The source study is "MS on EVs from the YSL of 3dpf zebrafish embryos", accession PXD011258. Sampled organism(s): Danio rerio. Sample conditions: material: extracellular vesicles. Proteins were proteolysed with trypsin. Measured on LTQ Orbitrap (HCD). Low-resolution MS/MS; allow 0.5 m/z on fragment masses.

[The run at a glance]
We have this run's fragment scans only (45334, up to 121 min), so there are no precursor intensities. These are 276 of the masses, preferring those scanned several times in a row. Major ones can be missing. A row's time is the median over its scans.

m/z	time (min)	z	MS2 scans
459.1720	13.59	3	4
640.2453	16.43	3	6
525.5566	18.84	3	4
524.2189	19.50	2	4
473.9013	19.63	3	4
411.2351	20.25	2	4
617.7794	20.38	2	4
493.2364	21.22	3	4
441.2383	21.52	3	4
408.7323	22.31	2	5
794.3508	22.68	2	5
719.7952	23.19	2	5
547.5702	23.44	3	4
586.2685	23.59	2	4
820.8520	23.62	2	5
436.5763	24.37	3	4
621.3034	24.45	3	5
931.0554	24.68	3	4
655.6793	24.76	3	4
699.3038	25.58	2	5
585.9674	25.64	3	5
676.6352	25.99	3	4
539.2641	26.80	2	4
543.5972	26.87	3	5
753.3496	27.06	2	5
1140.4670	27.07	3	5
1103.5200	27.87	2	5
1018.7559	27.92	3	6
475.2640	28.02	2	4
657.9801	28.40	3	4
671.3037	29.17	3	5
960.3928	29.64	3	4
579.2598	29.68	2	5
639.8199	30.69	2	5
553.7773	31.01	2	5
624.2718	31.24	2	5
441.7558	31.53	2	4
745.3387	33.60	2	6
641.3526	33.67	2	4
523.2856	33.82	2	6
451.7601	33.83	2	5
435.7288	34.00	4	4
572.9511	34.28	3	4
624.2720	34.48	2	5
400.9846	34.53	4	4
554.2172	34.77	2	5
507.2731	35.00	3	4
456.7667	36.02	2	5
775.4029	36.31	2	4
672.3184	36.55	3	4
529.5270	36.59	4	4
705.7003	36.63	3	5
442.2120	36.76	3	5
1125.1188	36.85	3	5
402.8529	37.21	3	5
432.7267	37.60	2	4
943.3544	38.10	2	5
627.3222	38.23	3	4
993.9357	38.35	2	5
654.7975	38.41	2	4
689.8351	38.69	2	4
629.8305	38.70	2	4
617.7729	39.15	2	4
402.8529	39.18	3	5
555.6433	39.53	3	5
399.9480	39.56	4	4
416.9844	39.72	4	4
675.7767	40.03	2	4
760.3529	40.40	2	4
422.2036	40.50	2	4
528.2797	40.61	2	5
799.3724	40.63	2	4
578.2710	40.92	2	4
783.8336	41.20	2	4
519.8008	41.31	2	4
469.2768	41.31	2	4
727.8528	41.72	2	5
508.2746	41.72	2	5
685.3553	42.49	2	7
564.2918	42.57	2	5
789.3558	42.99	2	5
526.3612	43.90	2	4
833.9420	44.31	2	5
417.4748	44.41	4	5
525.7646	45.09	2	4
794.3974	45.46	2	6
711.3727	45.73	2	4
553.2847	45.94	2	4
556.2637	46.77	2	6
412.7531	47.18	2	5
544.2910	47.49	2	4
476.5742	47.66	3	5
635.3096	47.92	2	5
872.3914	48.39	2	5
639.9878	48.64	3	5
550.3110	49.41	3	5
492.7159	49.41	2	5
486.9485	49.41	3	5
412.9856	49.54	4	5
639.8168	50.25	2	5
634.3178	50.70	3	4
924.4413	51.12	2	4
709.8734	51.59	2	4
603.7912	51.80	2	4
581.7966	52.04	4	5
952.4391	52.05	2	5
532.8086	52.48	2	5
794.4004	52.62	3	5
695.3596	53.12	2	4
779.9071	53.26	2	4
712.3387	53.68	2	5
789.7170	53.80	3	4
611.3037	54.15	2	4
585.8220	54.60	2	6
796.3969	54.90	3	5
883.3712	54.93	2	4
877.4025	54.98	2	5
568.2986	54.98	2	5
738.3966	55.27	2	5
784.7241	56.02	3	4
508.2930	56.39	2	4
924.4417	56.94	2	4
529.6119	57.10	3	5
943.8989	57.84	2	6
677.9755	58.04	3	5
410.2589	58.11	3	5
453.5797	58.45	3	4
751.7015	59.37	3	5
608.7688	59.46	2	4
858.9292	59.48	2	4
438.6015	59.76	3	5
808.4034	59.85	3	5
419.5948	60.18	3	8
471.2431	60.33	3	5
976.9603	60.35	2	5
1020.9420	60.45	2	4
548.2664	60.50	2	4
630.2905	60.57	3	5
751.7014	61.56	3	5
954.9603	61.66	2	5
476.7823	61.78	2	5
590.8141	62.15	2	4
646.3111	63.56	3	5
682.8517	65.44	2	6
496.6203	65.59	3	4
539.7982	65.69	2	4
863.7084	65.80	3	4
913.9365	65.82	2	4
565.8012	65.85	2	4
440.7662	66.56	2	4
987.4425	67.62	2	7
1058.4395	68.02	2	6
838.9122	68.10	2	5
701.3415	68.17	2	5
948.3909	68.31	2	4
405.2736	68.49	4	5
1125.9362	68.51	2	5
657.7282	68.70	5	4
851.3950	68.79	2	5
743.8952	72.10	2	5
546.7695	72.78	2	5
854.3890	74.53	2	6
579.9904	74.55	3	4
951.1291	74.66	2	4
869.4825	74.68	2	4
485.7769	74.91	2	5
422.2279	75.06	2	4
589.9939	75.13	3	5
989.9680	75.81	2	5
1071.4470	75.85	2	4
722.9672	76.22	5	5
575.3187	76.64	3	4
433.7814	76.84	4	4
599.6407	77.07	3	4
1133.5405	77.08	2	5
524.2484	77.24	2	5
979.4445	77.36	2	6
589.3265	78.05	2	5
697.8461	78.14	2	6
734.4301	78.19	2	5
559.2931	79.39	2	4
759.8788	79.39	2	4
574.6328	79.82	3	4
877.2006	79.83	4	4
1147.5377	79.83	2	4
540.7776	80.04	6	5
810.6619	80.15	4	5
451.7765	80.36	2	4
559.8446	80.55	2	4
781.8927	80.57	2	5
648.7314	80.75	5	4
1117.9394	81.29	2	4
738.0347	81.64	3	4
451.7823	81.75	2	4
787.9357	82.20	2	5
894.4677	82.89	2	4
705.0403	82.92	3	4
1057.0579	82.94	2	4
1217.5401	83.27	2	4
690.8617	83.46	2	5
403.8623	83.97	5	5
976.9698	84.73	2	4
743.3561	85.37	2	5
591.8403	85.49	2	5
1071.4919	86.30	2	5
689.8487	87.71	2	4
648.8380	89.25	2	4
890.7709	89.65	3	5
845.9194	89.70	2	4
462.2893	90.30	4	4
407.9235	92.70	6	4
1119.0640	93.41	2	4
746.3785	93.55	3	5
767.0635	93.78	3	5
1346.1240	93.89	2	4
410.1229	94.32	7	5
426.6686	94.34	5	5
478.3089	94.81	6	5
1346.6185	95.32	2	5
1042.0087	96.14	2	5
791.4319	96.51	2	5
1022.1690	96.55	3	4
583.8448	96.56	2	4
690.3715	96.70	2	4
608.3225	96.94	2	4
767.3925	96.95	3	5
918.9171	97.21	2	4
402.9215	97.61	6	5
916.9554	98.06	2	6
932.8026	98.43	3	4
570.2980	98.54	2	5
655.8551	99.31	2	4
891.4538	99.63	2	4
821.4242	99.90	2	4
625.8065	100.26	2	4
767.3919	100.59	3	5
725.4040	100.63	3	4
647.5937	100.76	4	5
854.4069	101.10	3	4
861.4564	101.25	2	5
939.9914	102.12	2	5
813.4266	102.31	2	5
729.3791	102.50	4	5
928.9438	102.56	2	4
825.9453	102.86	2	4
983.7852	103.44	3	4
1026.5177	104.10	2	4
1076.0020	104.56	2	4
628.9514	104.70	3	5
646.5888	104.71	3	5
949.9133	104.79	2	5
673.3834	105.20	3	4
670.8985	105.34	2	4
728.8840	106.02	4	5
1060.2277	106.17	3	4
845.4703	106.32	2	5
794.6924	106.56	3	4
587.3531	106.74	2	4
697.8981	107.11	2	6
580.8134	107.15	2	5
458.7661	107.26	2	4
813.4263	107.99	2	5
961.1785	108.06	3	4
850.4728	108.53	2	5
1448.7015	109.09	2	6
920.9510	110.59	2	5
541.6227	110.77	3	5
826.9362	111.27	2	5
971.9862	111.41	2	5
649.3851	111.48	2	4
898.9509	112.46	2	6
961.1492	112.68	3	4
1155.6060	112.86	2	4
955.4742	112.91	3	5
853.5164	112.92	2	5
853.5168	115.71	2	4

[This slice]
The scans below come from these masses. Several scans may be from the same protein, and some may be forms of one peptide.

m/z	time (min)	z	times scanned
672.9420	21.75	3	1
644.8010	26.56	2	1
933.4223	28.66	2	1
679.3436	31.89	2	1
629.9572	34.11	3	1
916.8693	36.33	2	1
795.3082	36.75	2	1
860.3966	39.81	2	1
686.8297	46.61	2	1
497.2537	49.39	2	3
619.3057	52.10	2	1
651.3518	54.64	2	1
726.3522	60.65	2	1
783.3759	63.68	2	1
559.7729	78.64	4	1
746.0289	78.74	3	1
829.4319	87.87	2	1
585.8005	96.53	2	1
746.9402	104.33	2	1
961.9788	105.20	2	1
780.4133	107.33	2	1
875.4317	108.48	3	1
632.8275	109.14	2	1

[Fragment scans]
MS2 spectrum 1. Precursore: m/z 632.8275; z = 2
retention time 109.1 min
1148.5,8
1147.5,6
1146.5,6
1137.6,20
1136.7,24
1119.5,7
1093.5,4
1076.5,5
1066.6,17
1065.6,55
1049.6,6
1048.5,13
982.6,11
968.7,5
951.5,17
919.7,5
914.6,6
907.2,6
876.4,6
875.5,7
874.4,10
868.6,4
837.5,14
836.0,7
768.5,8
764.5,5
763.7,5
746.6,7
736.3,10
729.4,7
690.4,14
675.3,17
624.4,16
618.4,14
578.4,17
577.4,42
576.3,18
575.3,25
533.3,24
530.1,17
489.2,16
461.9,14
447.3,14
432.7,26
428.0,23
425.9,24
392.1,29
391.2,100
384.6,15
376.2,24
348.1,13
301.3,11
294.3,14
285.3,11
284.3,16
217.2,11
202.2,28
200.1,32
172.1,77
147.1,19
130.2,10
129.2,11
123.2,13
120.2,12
Ion assignments:
y1 147.1
y3 391.2
y4 577.4
y5 690.4
y6 837.5
y7 951.5
y8 1065.6
y8²⁺ 533.3
y9 1136.7
b2 200.1
b4 428.0
b5 575.3
b7 874.4
y8-NH3 1048.5
y9-NH3 1119.5
a2 172.1
b1 or y1-H2O 129.2
immonium F 120.2
y3 M+1 392.1
y4 M+1 578.4
b7 M+1 875.5
y8-NH3 M+1 1049.6
y8 M+1 1066.6
y9 M+1 1137.6
Suggested sequence: [Carbamidomethyl]-AANNFLWPFK - high, 85%
From: Large ribosomal subunit protein uL30 (rpl7, Q6Q417)

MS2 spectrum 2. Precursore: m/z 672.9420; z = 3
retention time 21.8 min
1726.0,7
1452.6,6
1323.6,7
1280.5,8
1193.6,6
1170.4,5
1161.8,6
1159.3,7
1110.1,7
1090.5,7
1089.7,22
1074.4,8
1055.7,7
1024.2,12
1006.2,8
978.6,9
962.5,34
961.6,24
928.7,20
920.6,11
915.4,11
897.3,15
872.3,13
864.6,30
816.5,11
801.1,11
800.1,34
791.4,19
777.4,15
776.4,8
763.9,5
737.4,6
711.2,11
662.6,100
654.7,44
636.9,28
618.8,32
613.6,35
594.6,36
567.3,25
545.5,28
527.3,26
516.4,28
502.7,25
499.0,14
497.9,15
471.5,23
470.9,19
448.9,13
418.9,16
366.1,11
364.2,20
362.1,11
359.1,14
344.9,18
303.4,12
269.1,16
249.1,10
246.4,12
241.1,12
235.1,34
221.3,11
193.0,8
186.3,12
Ion assignments:
y2 246.4
y7 776.4
y9 961.6
y10 1089.7
y10²⁺ 545.5
y11²⁺ 613.6
y12 1323.6
y12²⁺ 662.6
y14²⁺ 800.1
y15²⁺ 864.6
b6 791.4
b9 1170.4
y5-NH3 516.4
y13-H2O²⁺ 711.2
b13-H2O²⁺ 777.4
Suggested sequence: C[Carbamidomethyl]EEC[Carbamidomethyl]DPHQNAENSISAR - very high, 99%
From: Phospholipase B-like (plbd2, A2RV19)

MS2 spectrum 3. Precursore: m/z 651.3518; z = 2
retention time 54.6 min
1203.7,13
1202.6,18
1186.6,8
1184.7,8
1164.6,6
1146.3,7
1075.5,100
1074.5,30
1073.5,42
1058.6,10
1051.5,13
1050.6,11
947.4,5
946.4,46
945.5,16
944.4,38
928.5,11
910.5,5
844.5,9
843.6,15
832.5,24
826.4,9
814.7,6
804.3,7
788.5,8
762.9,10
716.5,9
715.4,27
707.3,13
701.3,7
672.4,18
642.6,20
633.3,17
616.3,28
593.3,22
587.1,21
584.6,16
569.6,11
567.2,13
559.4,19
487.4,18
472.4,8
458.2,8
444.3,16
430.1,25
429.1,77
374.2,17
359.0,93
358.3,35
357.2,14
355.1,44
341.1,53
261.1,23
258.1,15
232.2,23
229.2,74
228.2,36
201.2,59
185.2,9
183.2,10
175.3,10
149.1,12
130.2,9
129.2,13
Ion assignments:
y2 261.1
y3 374.2
y4 487.4
y5 616.3
y6 715.4
y7 843.6
y8 944.4
y9 1073.5
y10 1202.6
b2 229.2
b5 587.1
b8 928.5
y3-NH3 357.2
y7-NH3 826.4
y10-H2O 1184.7
b8-H2O 910.5
a2 201.2
y6²⁺ or b3 358.3
p-H2O²⁺ 642.6
y6 M+1 716.5
y7 M+1 844.5
y8 M+1 945.5
y9 M+1 1074.5
y10 M+1 1203.7
Suggested sequence: VEETQVELLNK - very high, 99%
From: Caveolae-associated protein 4b (cavin4b, Q5PQY9)

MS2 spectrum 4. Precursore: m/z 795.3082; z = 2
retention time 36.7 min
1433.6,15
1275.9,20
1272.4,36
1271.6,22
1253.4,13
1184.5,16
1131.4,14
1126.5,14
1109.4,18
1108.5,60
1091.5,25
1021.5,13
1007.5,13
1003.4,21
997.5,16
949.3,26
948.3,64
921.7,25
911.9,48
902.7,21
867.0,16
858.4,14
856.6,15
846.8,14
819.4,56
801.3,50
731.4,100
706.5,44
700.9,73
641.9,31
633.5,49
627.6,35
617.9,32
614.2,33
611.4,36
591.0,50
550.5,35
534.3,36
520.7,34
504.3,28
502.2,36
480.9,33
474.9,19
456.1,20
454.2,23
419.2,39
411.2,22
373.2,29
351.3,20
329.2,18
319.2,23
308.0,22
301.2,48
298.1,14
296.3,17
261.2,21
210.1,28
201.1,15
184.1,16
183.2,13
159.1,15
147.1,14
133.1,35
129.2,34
Ion assignments:
y2 261.2
y4 504.3
y5 633.5
y7 819.4
y8 948.3
y8²⁺ 474.9
y9 1108.5
y10 1271.6
b2 159.1
b3 319.2
y9-NH3 1091.5
y10-H2O 1253.4
b3-H2O 301.2
a4 454.2
a5 614.2
y8 M+1 949.3
y9 M+1 1109.4
Suggested sequence: ASC[Carbamidomethyl]YC[Carbamidomethyl]EGEEKDEL - very high, 99%
From: Group XIIB secretory phospholipase A2-like protein (pla2g12b, F1R147)

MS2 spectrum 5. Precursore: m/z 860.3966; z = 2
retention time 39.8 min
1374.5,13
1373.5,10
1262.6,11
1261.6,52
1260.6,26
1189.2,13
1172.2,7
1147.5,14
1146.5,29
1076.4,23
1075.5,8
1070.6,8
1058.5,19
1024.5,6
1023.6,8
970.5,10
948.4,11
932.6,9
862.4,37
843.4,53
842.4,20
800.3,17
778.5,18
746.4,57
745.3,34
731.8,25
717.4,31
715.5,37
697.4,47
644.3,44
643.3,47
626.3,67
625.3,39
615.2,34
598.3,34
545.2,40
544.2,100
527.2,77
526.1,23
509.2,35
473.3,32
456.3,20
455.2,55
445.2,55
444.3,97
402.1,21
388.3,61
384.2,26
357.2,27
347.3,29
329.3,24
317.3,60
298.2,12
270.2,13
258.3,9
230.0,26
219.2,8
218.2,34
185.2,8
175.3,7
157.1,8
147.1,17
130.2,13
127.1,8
Ion assignments:
y1 147.1
y2 218.2
y4 444.3
y7 717.4
y10 1075.5
y11 1146.5
y12 1260.6
y1-NH3 130.2
y10-NH3 1058.5
b3-H2O or y3-H2O 329.3
y3 or b3 347.3
b13 or y13 1373.5
y11 M+1 1147.5
Suggested sequence: MSQLNAQDDSSVPEAK - high, 90%
From: Amino acid transporter (slc1a5, D7RVS2)

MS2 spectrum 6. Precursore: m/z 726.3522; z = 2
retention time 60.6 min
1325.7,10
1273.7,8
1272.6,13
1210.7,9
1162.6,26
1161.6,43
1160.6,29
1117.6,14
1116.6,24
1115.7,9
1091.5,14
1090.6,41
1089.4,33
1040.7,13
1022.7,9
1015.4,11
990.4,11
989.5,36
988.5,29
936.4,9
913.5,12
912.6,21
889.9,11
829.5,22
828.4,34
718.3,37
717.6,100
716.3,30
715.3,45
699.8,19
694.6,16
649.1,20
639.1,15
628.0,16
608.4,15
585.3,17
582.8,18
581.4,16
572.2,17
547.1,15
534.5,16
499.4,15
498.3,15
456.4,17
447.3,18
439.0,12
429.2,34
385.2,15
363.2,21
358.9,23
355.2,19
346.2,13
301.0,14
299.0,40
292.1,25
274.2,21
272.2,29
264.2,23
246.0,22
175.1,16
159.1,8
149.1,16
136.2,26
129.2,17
Ion assignments:
y1 175.1
y2 272.2
y3 385.2
y6 715.3
y7 828.4
y8 988.5
y9 1089.4
y10 1160.6
b2 292.1
b3 363.2
b2-H2O 274.2
b4-NH3 447.3
b8-NH3 936.4
a2 264.2
p-H2O²⁺ 717.6
p-NH3²⁺ 718.3
immonium Y 136.2
y7 M+1 829.5
Suggested sequence: QYATC[Carbamidomethyl]LSENLPR - very high, 99%
From: Vitamin K-dependent gamma-carboxylase (ggcx, A0A8M1RIV5)

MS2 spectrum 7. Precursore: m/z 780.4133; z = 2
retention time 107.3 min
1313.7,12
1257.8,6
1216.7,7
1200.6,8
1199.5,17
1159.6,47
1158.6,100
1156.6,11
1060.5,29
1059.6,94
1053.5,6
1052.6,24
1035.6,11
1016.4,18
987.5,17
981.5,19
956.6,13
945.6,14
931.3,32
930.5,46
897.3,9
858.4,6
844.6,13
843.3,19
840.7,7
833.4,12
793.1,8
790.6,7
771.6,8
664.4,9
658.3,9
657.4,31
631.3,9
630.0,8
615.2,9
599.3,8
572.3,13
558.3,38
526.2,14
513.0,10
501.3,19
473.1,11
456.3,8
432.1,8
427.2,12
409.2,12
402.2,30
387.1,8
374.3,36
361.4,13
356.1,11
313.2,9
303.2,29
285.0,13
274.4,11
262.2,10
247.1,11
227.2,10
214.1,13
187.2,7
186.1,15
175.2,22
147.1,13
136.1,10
Ion assignments:
y1 175.2
y3 387.1
y5 558.3
y6 657.4
y7 843.3
y8 930.5
y9 1059.6
y10 1158.6
y11 1257.8
b3 303.2
b4 402.2
b3-H2O 285.0
b11-NH3 1156.6
a4 374.3
y4 or b5 501.3
p-H2O²⁺ 771.6
y6 M+1 658.3
y8 M+1 931.3
y9 M+1 1060.5
y10 M+1 1159.6
Suggested sequence: STNVVESWVGNIVR - very high, 99%
From: Endosome/lysosome-associated apoptosis and autophagy regulator family member 2 isoform X1 (elapor2b, A0A8M2BBU3)

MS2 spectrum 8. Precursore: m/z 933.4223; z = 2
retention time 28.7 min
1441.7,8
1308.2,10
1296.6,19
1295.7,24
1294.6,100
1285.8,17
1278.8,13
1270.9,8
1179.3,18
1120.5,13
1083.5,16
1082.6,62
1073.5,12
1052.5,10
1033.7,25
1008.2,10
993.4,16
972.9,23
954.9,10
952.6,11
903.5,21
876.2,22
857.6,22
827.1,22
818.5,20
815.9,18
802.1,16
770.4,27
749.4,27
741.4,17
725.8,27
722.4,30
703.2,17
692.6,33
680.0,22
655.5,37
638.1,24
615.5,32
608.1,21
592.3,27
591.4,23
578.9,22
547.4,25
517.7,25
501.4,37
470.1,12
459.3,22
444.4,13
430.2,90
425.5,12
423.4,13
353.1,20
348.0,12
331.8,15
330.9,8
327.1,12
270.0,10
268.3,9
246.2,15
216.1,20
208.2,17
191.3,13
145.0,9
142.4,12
Ion assignments:
y2 246.2
y4 430.2
y5 501.4
y6 615.5
y8 857.6
y10 1082.6
y12 1294.6
b4 444.4
y10 M+1 1083.5
y12 M+1 1295.7
Suggested sequence: [Acetyl]-ASQDQPDPQNQNAPSAR - very high, 99%
From: Peroxisomal membrane protein PEX14 isoform X1 (pex14, A0ACD6B7Z4)

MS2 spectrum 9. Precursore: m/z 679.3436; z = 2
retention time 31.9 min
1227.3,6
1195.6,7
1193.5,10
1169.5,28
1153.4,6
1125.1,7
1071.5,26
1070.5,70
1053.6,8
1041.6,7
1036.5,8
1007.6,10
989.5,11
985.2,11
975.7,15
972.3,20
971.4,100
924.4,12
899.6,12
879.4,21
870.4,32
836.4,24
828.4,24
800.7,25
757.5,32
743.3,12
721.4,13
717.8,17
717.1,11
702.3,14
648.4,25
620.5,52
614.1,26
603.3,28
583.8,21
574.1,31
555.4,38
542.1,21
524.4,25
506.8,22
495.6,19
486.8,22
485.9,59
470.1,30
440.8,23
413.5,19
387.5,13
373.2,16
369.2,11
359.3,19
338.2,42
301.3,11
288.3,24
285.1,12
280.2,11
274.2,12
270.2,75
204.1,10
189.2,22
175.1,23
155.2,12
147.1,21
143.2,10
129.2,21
Ion assignments:
y1 147.1
y3 373.2
y5 620.5
y6 757.5
y7 870.4
y8 971.4
y9 1070.5
y10 1169.5
b2 189.2
b3 288.3
y1-H2O 129.2
y5-NH3 603.3
y9-NH3 1053.6
b3-H2O 270.2
b4-H2O 369.2
b5-H2O 470.1
b11-H2O 1193.5
a4 359.3
y8 M+1 972.3
y9 M+1 1071.5
Suggested sequence: STVVTLHC[Carbamidomethyl]SPEK - very high, 99%
From: Endosome/lysosome-associated apoptosis and autophagy regulator family member 2 isoform X1 (elapor2b, A0A8M2BBU3)

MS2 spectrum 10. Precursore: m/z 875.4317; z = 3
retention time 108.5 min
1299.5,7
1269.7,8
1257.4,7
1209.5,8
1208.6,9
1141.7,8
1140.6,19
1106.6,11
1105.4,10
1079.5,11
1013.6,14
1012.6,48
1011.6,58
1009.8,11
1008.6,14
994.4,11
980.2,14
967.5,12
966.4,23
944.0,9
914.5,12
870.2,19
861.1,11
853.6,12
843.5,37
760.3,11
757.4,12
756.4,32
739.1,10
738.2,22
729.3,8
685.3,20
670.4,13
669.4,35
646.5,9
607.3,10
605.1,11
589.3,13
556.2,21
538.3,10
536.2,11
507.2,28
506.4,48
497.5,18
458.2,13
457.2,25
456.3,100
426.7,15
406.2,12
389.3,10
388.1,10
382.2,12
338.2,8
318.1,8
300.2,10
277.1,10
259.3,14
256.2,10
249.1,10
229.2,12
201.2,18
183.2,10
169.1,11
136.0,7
Ion assignments:
y4 456.3
y7 669.4
y8 756.4
y9 843.5
y10 914.5
y11 1011.6
y11²⁺ 506.4
y12 1140.6
y13 1269.7
b2 229.2
b9 966.4
b10 1079.5
b11 1208.6
y5-NH3 538.3
a2 201.2
immonium Y 136.0
y4 M+1 457.2
y7 M+1 670.4
y8 M+1 757.4
b9 M+1 967.5
y12 M+1 1141.7
b11 M+1 1209.5
Suggested sequence: VEPYSSTAMIEFEEPASSGGVPVLK - very high, 99%
From: Neural cell adhesion molecule 1a isoform X3 (ncam1a, A0AB32TG64)

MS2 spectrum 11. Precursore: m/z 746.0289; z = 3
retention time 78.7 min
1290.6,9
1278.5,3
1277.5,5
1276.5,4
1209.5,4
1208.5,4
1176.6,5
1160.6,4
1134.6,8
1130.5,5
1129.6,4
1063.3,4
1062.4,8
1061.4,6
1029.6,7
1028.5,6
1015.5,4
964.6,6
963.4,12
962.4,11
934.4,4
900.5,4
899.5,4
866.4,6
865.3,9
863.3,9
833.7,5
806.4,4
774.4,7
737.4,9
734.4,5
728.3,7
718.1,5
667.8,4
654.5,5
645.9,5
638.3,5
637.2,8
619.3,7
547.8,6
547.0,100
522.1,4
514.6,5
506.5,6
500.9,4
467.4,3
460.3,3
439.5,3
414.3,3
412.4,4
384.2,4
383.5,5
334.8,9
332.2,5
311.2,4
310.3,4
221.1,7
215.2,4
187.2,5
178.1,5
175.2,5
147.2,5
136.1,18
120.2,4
Ion assignments:
y1 147.2
y5 619.3
y6 734.4
y7 863.3
y8 962.4
y9 1061.4
y10 1208.5
b3 414.3
b8 865.3
b9 1028.5
immonium Y 136.1
b8 M+1 866.4
Suggested sequence: YLHTGPPVYFVVEDGHDYK - very high, 99%
From: NPC intracellular cholesterol transporter 1 isoform X1 (npc1, A0A2R8Q2J0)

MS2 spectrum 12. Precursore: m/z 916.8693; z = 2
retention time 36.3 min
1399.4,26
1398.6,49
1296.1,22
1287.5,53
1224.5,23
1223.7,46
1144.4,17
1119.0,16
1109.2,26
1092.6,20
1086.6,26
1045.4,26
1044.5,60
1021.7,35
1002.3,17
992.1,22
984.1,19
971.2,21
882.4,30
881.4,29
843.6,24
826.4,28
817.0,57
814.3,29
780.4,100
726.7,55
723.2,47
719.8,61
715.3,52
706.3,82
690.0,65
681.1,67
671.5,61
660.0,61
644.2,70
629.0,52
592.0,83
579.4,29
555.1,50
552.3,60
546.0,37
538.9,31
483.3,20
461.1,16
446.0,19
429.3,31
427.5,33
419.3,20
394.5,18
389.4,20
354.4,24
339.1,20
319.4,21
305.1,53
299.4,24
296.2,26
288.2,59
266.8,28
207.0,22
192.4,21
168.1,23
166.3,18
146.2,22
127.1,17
Ion assignments:
y4 579.4
y6 723.2
y7 780.4
y8 881.4
y9 1044.5
y11 1287.5
y11²⁺ 644.2
b3 305.1
b5 546.0
b6 660.0
y9 M+1 1045.4
Suggested sequence: C[Carbamidomethyl]SGLQNEYTGSGPM[Oxidation]C[Carbamidomethyl]R - very high, 99%
From: Fatty-acid amide hydrolase 2-B (faah2b, Q05AM4)

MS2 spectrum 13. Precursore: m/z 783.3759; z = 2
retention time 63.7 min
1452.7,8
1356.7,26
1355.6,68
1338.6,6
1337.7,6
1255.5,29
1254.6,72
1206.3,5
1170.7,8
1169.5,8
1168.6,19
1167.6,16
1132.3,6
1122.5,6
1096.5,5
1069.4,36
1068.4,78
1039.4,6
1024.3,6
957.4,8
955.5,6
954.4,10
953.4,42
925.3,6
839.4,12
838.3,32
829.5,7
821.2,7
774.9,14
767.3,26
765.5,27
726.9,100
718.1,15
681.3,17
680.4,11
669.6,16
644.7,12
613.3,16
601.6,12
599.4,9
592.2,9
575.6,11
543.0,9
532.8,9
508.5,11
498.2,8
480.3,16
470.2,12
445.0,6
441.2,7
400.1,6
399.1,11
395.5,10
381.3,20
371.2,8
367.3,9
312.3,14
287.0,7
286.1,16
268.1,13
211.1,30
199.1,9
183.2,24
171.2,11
Ion assignments:
y6 680.4
y7 767.3
y8 838.3
y9 953.4
y10 1068.4
y11 1167.6
y12 1254.6
y13 1355.6
y14 1452.7
y14²⁺ 726.9
b2 211.1
b3 312.3
b4 399.1
b5 498.2
b6 613.3
b10 957.4
y5-NH3 592.2
y8-NH3 821.2
y13-H2O 1337.7
b4-H2O 381.3
b5-H2O 480.3
a2 183.2
a4 371.2
a5 470.2
y8 M+1 839.4
y9 M+1 954.4
y10 M+1 1069.4
y12 M+1 1255.5
y13 M+1 1356.7
Suggested sequence: LPTSVDDASATEFGR - very high, 99%
From: Endosome/lysosome-associated apoptosis and autophagy regulator family member 2 isoform X1 (elapor2b, A0A8M2BBU3)

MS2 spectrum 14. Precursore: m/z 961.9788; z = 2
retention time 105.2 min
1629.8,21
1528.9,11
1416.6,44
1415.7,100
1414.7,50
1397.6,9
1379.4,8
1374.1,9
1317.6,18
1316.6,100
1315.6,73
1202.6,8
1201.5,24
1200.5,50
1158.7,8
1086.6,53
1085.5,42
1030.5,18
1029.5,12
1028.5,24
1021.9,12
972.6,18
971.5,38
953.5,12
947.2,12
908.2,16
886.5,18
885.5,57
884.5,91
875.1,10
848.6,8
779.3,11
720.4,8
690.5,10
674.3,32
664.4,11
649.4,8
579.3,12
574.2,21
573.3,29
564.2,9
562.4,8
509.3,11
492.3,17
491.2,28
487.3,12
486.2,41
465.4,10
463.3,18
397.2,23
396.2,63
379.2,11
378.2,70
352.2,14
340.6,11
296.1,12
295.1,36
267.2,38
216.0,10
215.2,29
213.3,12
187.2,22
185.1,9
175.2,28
Ion assignments:
y1 175.2
y4 486.2
y5 573.3
y6 674.3
y8 884.5
y9 971.5
y10 1028.5
y11 1085.5
y12 1200.5
y13 1315.6
y14 1414.7
b2 295.1
b3 396.2
b4 509.3
y13-H2O²⁺ 649.4
y14-NH3 1397.6
b3-H2O 378.2
b4-H2O 491.2
a2 267.2
b3-H2O M+1 379.2
b3 M+1 397.2
y4 M+1 487.3
y8 M+1 885.5
y9 M+1 972.6
y10 M+1 1029.5
y12 M+1 1201.5
Suggested sequence: FFTIVDDGGSPLTSPVDR - very high, 99%
From: Fatty-acid amide hydrolase 2-B (faah2b, Q05AM4)

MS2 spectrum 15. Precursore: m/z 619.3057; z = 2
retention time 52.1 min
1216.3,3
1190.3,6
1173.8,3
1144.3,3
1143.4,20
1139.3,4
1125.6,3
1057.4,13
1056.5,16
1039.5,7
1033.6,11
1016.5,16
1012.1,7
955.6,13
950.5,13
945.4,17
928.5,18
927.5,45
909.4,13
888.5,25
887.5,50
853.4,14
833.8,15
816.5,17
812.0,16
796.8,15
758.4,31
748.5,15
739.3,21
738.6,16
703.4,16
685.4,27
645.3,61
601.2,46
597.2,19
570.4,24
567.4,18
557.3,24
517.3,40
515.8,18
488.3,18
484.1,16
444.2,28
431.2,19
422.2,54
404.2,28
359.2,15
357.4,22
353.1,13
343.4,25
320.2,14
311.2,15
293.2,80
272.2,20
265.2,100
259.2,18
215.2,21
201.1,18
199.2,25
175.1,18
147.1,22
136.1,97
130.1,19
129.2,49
Ion assignments: none made
Suggested sequence: no reliable match

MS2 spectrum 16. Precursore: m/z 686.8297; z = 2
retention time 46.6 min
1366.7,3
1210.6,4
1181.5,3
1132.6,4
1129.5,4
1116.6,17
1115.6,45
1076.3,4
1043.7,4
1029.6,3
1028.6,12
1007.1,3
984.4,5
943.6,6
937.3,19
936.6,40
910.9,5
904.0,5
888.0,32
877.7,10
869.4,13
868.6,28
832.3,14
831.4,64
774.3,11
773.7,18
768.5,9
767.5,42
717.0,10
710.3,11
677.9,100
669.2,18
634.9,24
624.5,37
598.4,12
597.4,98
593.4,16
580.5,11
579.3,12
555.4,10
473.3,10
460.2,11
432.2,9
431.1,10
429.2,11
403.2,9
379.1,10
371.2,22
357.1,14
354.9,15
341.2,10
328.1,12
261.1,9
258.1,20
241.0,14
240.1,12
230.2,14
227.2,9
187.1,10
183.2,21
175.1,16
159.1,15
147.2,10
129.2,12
Ion assignments:
y1 175.1
y3 371.2
y5 597.4
y6 710.3
y7 767.5
y8 868.6
y9 1028.6
y10 1115.6
b2 258.1
y5-H2O 579.3
b2-H2O 240.1
b2-NH3 241.0
b3-NH3 328.1
b9-H2O 984.4
b11-NH3 1181.5
a2 230.2
p-H2O²⁺ 677.9
y5 M+1 598.4
y7 M+1 768.5
y8 M+1 869.4
y9 M+1 1029.6
y10 M+1 1116.6
Suggested sequence: QESC[Carbamidomethyl]TGLPEPVR - very high, 99%
From: Endosome/lysosome-associated apoptosis and autophagy regulator family member 2 isoform X1 (elapor2b, A0A8M2BBU3)

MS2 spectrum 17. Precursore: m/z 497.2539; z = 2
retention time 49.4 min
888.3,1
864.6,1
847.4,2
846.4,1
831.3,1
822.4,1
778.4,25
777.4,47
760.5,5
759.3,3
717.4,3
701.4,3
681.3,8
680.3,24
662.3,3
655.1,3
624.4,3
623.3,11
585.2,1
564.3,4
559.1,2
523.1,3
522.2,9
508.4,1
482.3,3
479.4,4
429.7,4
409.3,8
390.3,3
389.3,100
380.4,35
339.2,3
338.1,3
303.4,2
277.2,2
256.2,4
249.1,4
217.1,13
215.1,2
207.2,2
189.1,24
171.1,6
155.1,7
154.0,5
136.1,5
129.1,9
Ion assignments:
y3 409.3
y4 522.2
y5 623.3
y6 680.3
y7 777.4
y7²⁺ 389.3
b2 217.1
b6 585.2
y6-H2O 662.3
y7-H2O 759.3
y7-H2O²⁺ 380.4
a2 189.1
y4 M+1 523.1
y5 M+1 624.4
y6 M+1 681.3
y7 M+1 778.4
Suggested sequence: SEPGTLSFR - very high, 99%
From: Neural cell adhesion molecule 1a isoform X3 (ncam1a, A0AB32TG64)

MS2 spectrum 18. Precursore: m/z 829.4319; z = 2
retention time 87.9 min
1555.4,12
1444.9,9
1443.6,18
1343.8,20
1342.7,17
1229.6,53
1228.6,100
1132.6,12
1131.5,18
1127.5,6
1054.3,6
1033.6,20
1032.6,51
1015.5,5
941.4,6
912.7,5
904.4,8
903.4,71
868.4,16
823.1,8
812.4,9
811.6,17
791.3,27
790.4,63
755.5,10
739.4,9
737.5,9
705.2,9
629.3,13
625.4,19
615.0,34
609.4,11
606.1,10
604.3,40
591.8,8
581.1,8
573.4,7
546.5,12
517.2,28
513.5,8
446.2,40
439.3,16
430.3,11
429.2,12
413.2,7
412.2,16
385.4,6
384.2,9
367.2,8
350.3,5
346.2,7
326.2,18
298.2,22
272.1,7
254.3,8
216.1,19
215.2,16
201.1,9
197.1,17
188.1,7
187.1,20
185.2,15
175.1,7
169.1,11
Ion assignments:
y1 175.1
y4 446.2
y5 517.2
y6 604.3
y7 790.4
y8 903.4
y9 1032.6
y10 1131.5
y11 1228.6
y11²⁺ 615.0
y12 1342.7
y13 1443.6
b2 215.2
b7 755.5
b8 868.4
b9 1054.3
y4-NH3 429.2
y9-NH3 1015.5
b2-H2O 197.1
b3-H2O 298.2
b4-H2O 412.2
b6-NH3 609.4
a2 187.1
y7 M+1 791.3
y8 M+1 904.4
y9 M+1 1033.6
y10 M+1 1132.6
y11 M+1 1229.6
Suggested sequence: ITTNPVELWSAPSSR - very high, 99%
From: NPC intracellular cholesterol transporter 1 isoform X1 (npc1, A0A2R8Q2J0)

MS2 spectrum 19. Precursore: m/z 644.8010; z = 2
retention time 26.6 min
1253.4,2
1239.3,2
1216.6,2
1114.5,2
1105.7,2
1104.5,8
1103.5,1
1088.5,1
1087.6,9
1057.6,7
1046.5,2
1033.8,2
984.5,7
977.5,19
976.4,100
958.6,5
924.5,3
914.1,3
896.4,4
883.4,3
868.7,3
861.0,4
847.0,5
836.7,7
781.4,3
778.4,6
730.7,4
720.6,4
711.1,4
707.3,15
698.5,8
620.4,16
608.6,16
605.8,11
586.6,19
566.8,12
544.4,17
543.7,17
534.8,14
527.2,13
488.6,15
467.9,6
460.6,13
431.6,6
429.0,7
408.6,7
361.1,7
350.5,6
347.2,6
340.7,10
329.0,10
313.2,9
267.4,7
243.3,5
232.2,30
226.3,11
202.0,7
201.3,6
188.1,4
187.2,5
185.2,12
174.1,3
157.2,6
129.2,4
Ion assignments:
y2 232.2
y3 347.2
y5 620.4
y6 707.3
y7 778.4
y9 976.4
y9²⁺ 488.6
y10 1104.5
b2 185.2
b3 313.2
b10 1057.6
b11 1114.5
y9-H2O 958.6
y10-NH3 1087.6
b9-H2O 924.5
y9 M+1 977.5
y10-NH3 M+1 1088.5
y10 M+1 1105.7
Suggested sequence: SPQPTASC[Carbamidomethyl]LN[Deamidated]GR - very high, 99%
From: Endosome/lysosome-associated apoptosis and autophagy regulator family member 2 isoform X1 (elapor2b, A0A8M2BBU3)

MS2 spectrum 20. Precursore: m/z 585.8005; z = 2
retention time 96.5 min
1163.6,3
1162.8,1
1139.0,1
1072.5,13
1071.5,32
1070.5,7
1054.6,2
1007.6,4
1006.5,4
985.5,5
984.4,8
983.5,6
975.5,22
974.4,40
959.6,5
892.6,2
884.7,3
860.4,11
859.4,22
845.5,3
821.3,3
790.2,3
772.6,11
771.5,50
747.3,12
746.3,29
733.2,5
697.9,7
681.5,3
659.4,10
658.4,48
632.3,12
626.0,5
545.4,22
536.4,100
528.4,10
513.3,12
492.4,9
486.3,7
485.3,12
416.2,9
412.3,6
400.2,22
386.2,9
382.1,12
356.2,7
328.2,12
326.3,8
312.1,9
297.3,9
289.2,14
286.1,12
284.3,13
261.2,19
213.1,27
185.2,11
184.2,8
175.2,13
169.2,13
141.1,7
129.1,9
Ion assignments:
y1 175.2
y3 485.3
y4 632.3
y5 746.3
y6 859.4
y7 974.4
y8 1071.5
y8²⁺ 536.4
b3 312.1
y8-NH3 1054.6
a2 169.2
y5 M+1 747.3
y6 M+1 860.4
y7 M+1 975.5
y8 M+1 1072.5
Suggested sequence: VPDINFFYR - very high, 99%
From: Endosome/lysosome-associated apoptosis and autophagy regulator family member 2 isoform X1 (elapor2b, A0A8M2BBU3)

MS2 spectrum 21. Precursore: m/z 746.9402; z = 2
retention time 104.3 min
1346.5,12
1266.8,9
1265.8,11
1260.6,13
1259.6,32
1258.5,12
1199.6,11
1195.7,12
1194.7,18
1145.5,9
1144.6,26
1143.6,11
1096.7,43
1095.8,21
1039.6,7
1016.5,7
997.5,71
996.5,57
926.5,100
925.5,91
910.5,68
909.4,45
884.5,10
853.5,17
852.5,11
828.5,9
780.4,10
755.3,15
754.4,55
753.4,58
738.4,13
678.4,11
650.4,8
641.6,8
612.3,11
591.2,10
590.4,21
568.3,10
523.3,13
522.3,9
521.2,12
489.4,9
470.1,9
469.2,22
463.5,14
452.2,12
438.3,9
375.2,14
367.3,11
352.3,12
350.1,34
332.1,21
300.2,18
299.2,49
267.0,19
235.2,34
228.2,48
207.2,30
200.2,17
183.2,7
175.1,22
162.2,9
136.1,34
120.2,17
Ion assignments:
y4 489.4
y7 828.5
y8 925.5
y8²⁺ 463.5
y10 1095.8
y11 1194.7
y12 1265.8
b2 228.2
b3 299.2
b6 568.3
b5-NH3 438.3
a2 200.2
y11 M+1 1195.7
y12 M+1 1266.8
Suggested sequence: NLAVGLPPIEQLTK - very high, 99%
From: Vitamin K-dependent gamma-carboxylase (ggcx, A0A8M1RIV5)

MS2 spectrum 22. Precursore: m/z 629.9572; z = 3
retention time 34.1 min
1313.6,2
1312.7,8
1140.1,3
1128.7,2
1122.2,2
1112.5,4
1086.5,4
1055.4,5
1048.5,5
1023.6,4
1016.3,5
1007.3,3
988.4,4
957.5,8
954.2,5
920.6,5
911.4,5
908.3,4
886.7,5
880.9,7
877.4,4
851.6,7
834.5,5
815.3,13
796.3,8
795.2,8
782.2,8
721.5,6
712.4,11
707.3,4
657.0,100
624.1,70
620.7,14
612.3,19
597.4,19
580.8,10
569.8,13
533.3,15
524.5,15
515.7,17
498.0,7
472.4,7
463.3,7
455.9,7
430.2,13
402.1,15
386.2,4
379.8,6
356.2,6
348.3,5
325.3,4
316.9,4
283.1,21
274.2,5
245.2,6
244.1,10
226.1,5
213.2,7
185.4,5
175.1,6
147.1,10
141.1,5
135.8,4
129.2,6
Ion assignments:
y1 147.1
y4 533.3
y6²⁺ 379.8
y7 815.3
y8 886.7
y9 957.5
y10 1086.5
y12 1312.7
y12²⁺ 657.0
y13²⁺ 721.5
y14²⁺ 795.2
y1-H2O 129.2
y13-H2O²⁺ 712.4
y14-H2O³⁺ 524.5
b3-NH3 283.1
b4-NH3 430.2
b11-H2O 1112.5
p-H2O³⁺ 624.1
y12 M+1 1313.6
Suggested sequence: QGNFEPEEAAGPKPC[Carbamidomethyl]EK - very high, 99%
From: Amino acid transporter (slc1a5, D7RVS2)

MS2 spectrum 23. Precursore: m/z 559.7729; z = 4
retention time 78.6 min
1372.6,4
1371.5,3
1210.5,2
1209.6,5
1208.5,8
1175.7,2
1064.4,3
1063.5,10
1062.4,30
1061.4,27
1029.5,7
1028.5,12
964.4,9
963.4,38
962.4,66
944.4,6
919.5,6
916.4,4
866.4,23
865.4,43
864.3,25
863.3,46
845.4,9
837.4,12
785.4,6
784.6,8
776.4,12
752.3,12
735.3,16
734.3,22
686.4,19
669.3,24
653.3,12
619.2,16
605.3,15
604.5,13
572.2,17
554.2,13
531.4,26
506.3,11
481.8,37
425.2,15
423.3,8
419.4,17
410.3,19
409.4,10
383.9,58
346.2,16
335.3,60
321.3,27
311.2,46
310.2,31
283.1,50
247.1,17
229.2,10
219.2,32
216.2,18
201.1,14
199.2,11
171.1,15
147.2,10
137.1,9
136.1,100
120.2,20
The same neutral mass as scan 11, at another charge and at about the same time. The peaks in common include that scan's b9, y1, y5, y6, y7, y8, y9 and y10.
Ion assignments:
y1 147.2
y2 310.2
y3 425.2
y5 619.2
y6 734.3
y7 863.3
y8 962.4
y8²⁺ 481.8
y9 1061.4
y9²⁺ 531.4
y10 1208.5
y11 1371.5
y11²⁺ 686.4
y13²⁺ 784.6
b5 572.2
b6 669.3
b6²⁺ 335.3
b7²⁺ 383.9
b8 865.4
b9 1028.5
b10 1175.7
b13²⁺ 752.3
y7-H2O 845.4
y8-H2O 944.4
b5-H2O 554.2
a8 837.4
immonium F 120.2
immonium Y 136.1
y7 M+1 864.3
b8 M+1 866.4
y8 M+1 963.4
b9 M+1 1029.5
y10 M+1 1209.6
Suggested sequence: YLHTGPPVYFVVEDGHDYK - very high, 99%
From: NPC intracellular cholesterol transporter 1 isoform X1 (npc1, A0A2R8Q2J0)

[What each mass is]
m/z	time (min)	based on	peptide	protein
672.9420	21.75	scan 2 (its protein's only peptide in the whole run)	C[Carbamidomethyl]EEC[Carbamidomethyl]DPHQNAENSISAR	plbd2 (rests on one peptide)
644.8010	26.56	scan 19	SPQPTASC[Carbamidomethyl]LN[Deamidated]GR	elapor2b
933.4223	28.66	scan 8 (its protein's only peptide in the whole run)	[Acetyl]-ASQDQPDPQNQNAPSAR	pex14 (rests on one peptide)
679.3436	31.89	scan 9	STVVTLHC[Carbamidomethyl]SPEK	elapor2b
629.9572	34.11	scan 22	QGNFEPEEAAGPKPC[Carbamidomethyl]EK	slc1a5
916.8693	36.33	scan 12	C[Carbamidomethyl]SGLQNEYTGSGPM[Oxidation]C[Carbamidomethyl]R	faah2b
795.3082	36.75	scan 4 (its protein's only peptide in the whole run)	ASC[Carbamidomethyl]YC[Carbamidomethyl]EGEEKDEL	pla2g12b (rests on one peptide)
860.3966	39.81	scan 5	MSQLNAQDDSSVPEAK	slc1a5
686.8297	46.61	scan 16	QESC[Carbamidomethyl]TGLPEPVR	elapor2b
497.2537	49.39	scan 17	SEPGTLSFR	ncam1a
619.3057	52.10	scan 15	unlabelled	-
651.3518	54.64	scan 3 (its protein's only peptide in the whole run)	VEETQVELLNK	cavin4b (rests on one peptide)
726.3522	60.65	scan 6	QYATC[Carbamidomethyl]LSENLPR	ggcx
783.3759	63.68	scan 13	LPTSVDDASATEFGR	elapor2b
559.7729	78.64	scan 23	YLHTGPPVYFVVEDGHDYK	npc1
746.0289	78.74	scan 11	YLHTGPPVYFVVEDGHDYK	npc1
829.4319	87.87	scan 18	ITTNPVELWSAPSSR	npc1
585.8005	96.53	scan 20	VPDINFFYR	elapor2b
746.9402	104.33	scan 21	NLAVGLPPIEQLTK	ggcx
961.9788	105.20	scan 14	FFTIVDDGGSPLTSPVDR	faah2b
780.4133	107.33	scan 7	STNVVESWVGNIVR	elapor2b
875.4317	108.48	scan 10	VEPYSSTAMIEFEEPASSGGVPVLK	ncam1a
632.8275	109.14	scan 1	[Carbamidomethyl]-AANNFLWPFK	rpl7

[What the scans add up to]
- Scans 5 and 22: 2 peptides of Amino acid transporter (slc1a5, D7RVS2). These scans cover residues 157-172 and 519-535 of its 539 residues.
- Scans 6 and 21: 2 peptides of Vitamin K-dependent gamma-carboxylase (ggcx, A0A8M1RIV5). These scans cover residues 466-477 and 728-741 of its 770 residues.
- Scans 7, 9, 13, 16, 19 and 20: 6 peptides of Endosome/lysosome-associated apoptosis and autophagy regulator family member 2 isoform X1 (elapor2b, A0A8M2BBU3). These scans cover residues 58-69, 466-480, 505-518 and 779-811 of its 1005 residues.
- Scans 10 and 17: 2 peptides of Neural cell adhesion molecule 1a isoform X3 (ncam1a, A0AB32TG64). These scans cover residues 502-526 and 679-687 of its 983 residues.
- Scans 11, 18 and 23: 2 peptides of NPC intracellular cholesterol transporter 1 isoform X1 (npc1, A0A2R8Q2J0). These scans cover residues 376-390 and 882-900 of its 1277 residues.
- Scans 12 and 14: 2 peptides of Fatty-acid amide hydrolase 2-B (faah2b, Q05AM4). These scans cover residues 256-271 and 304-321 of its 526 residues.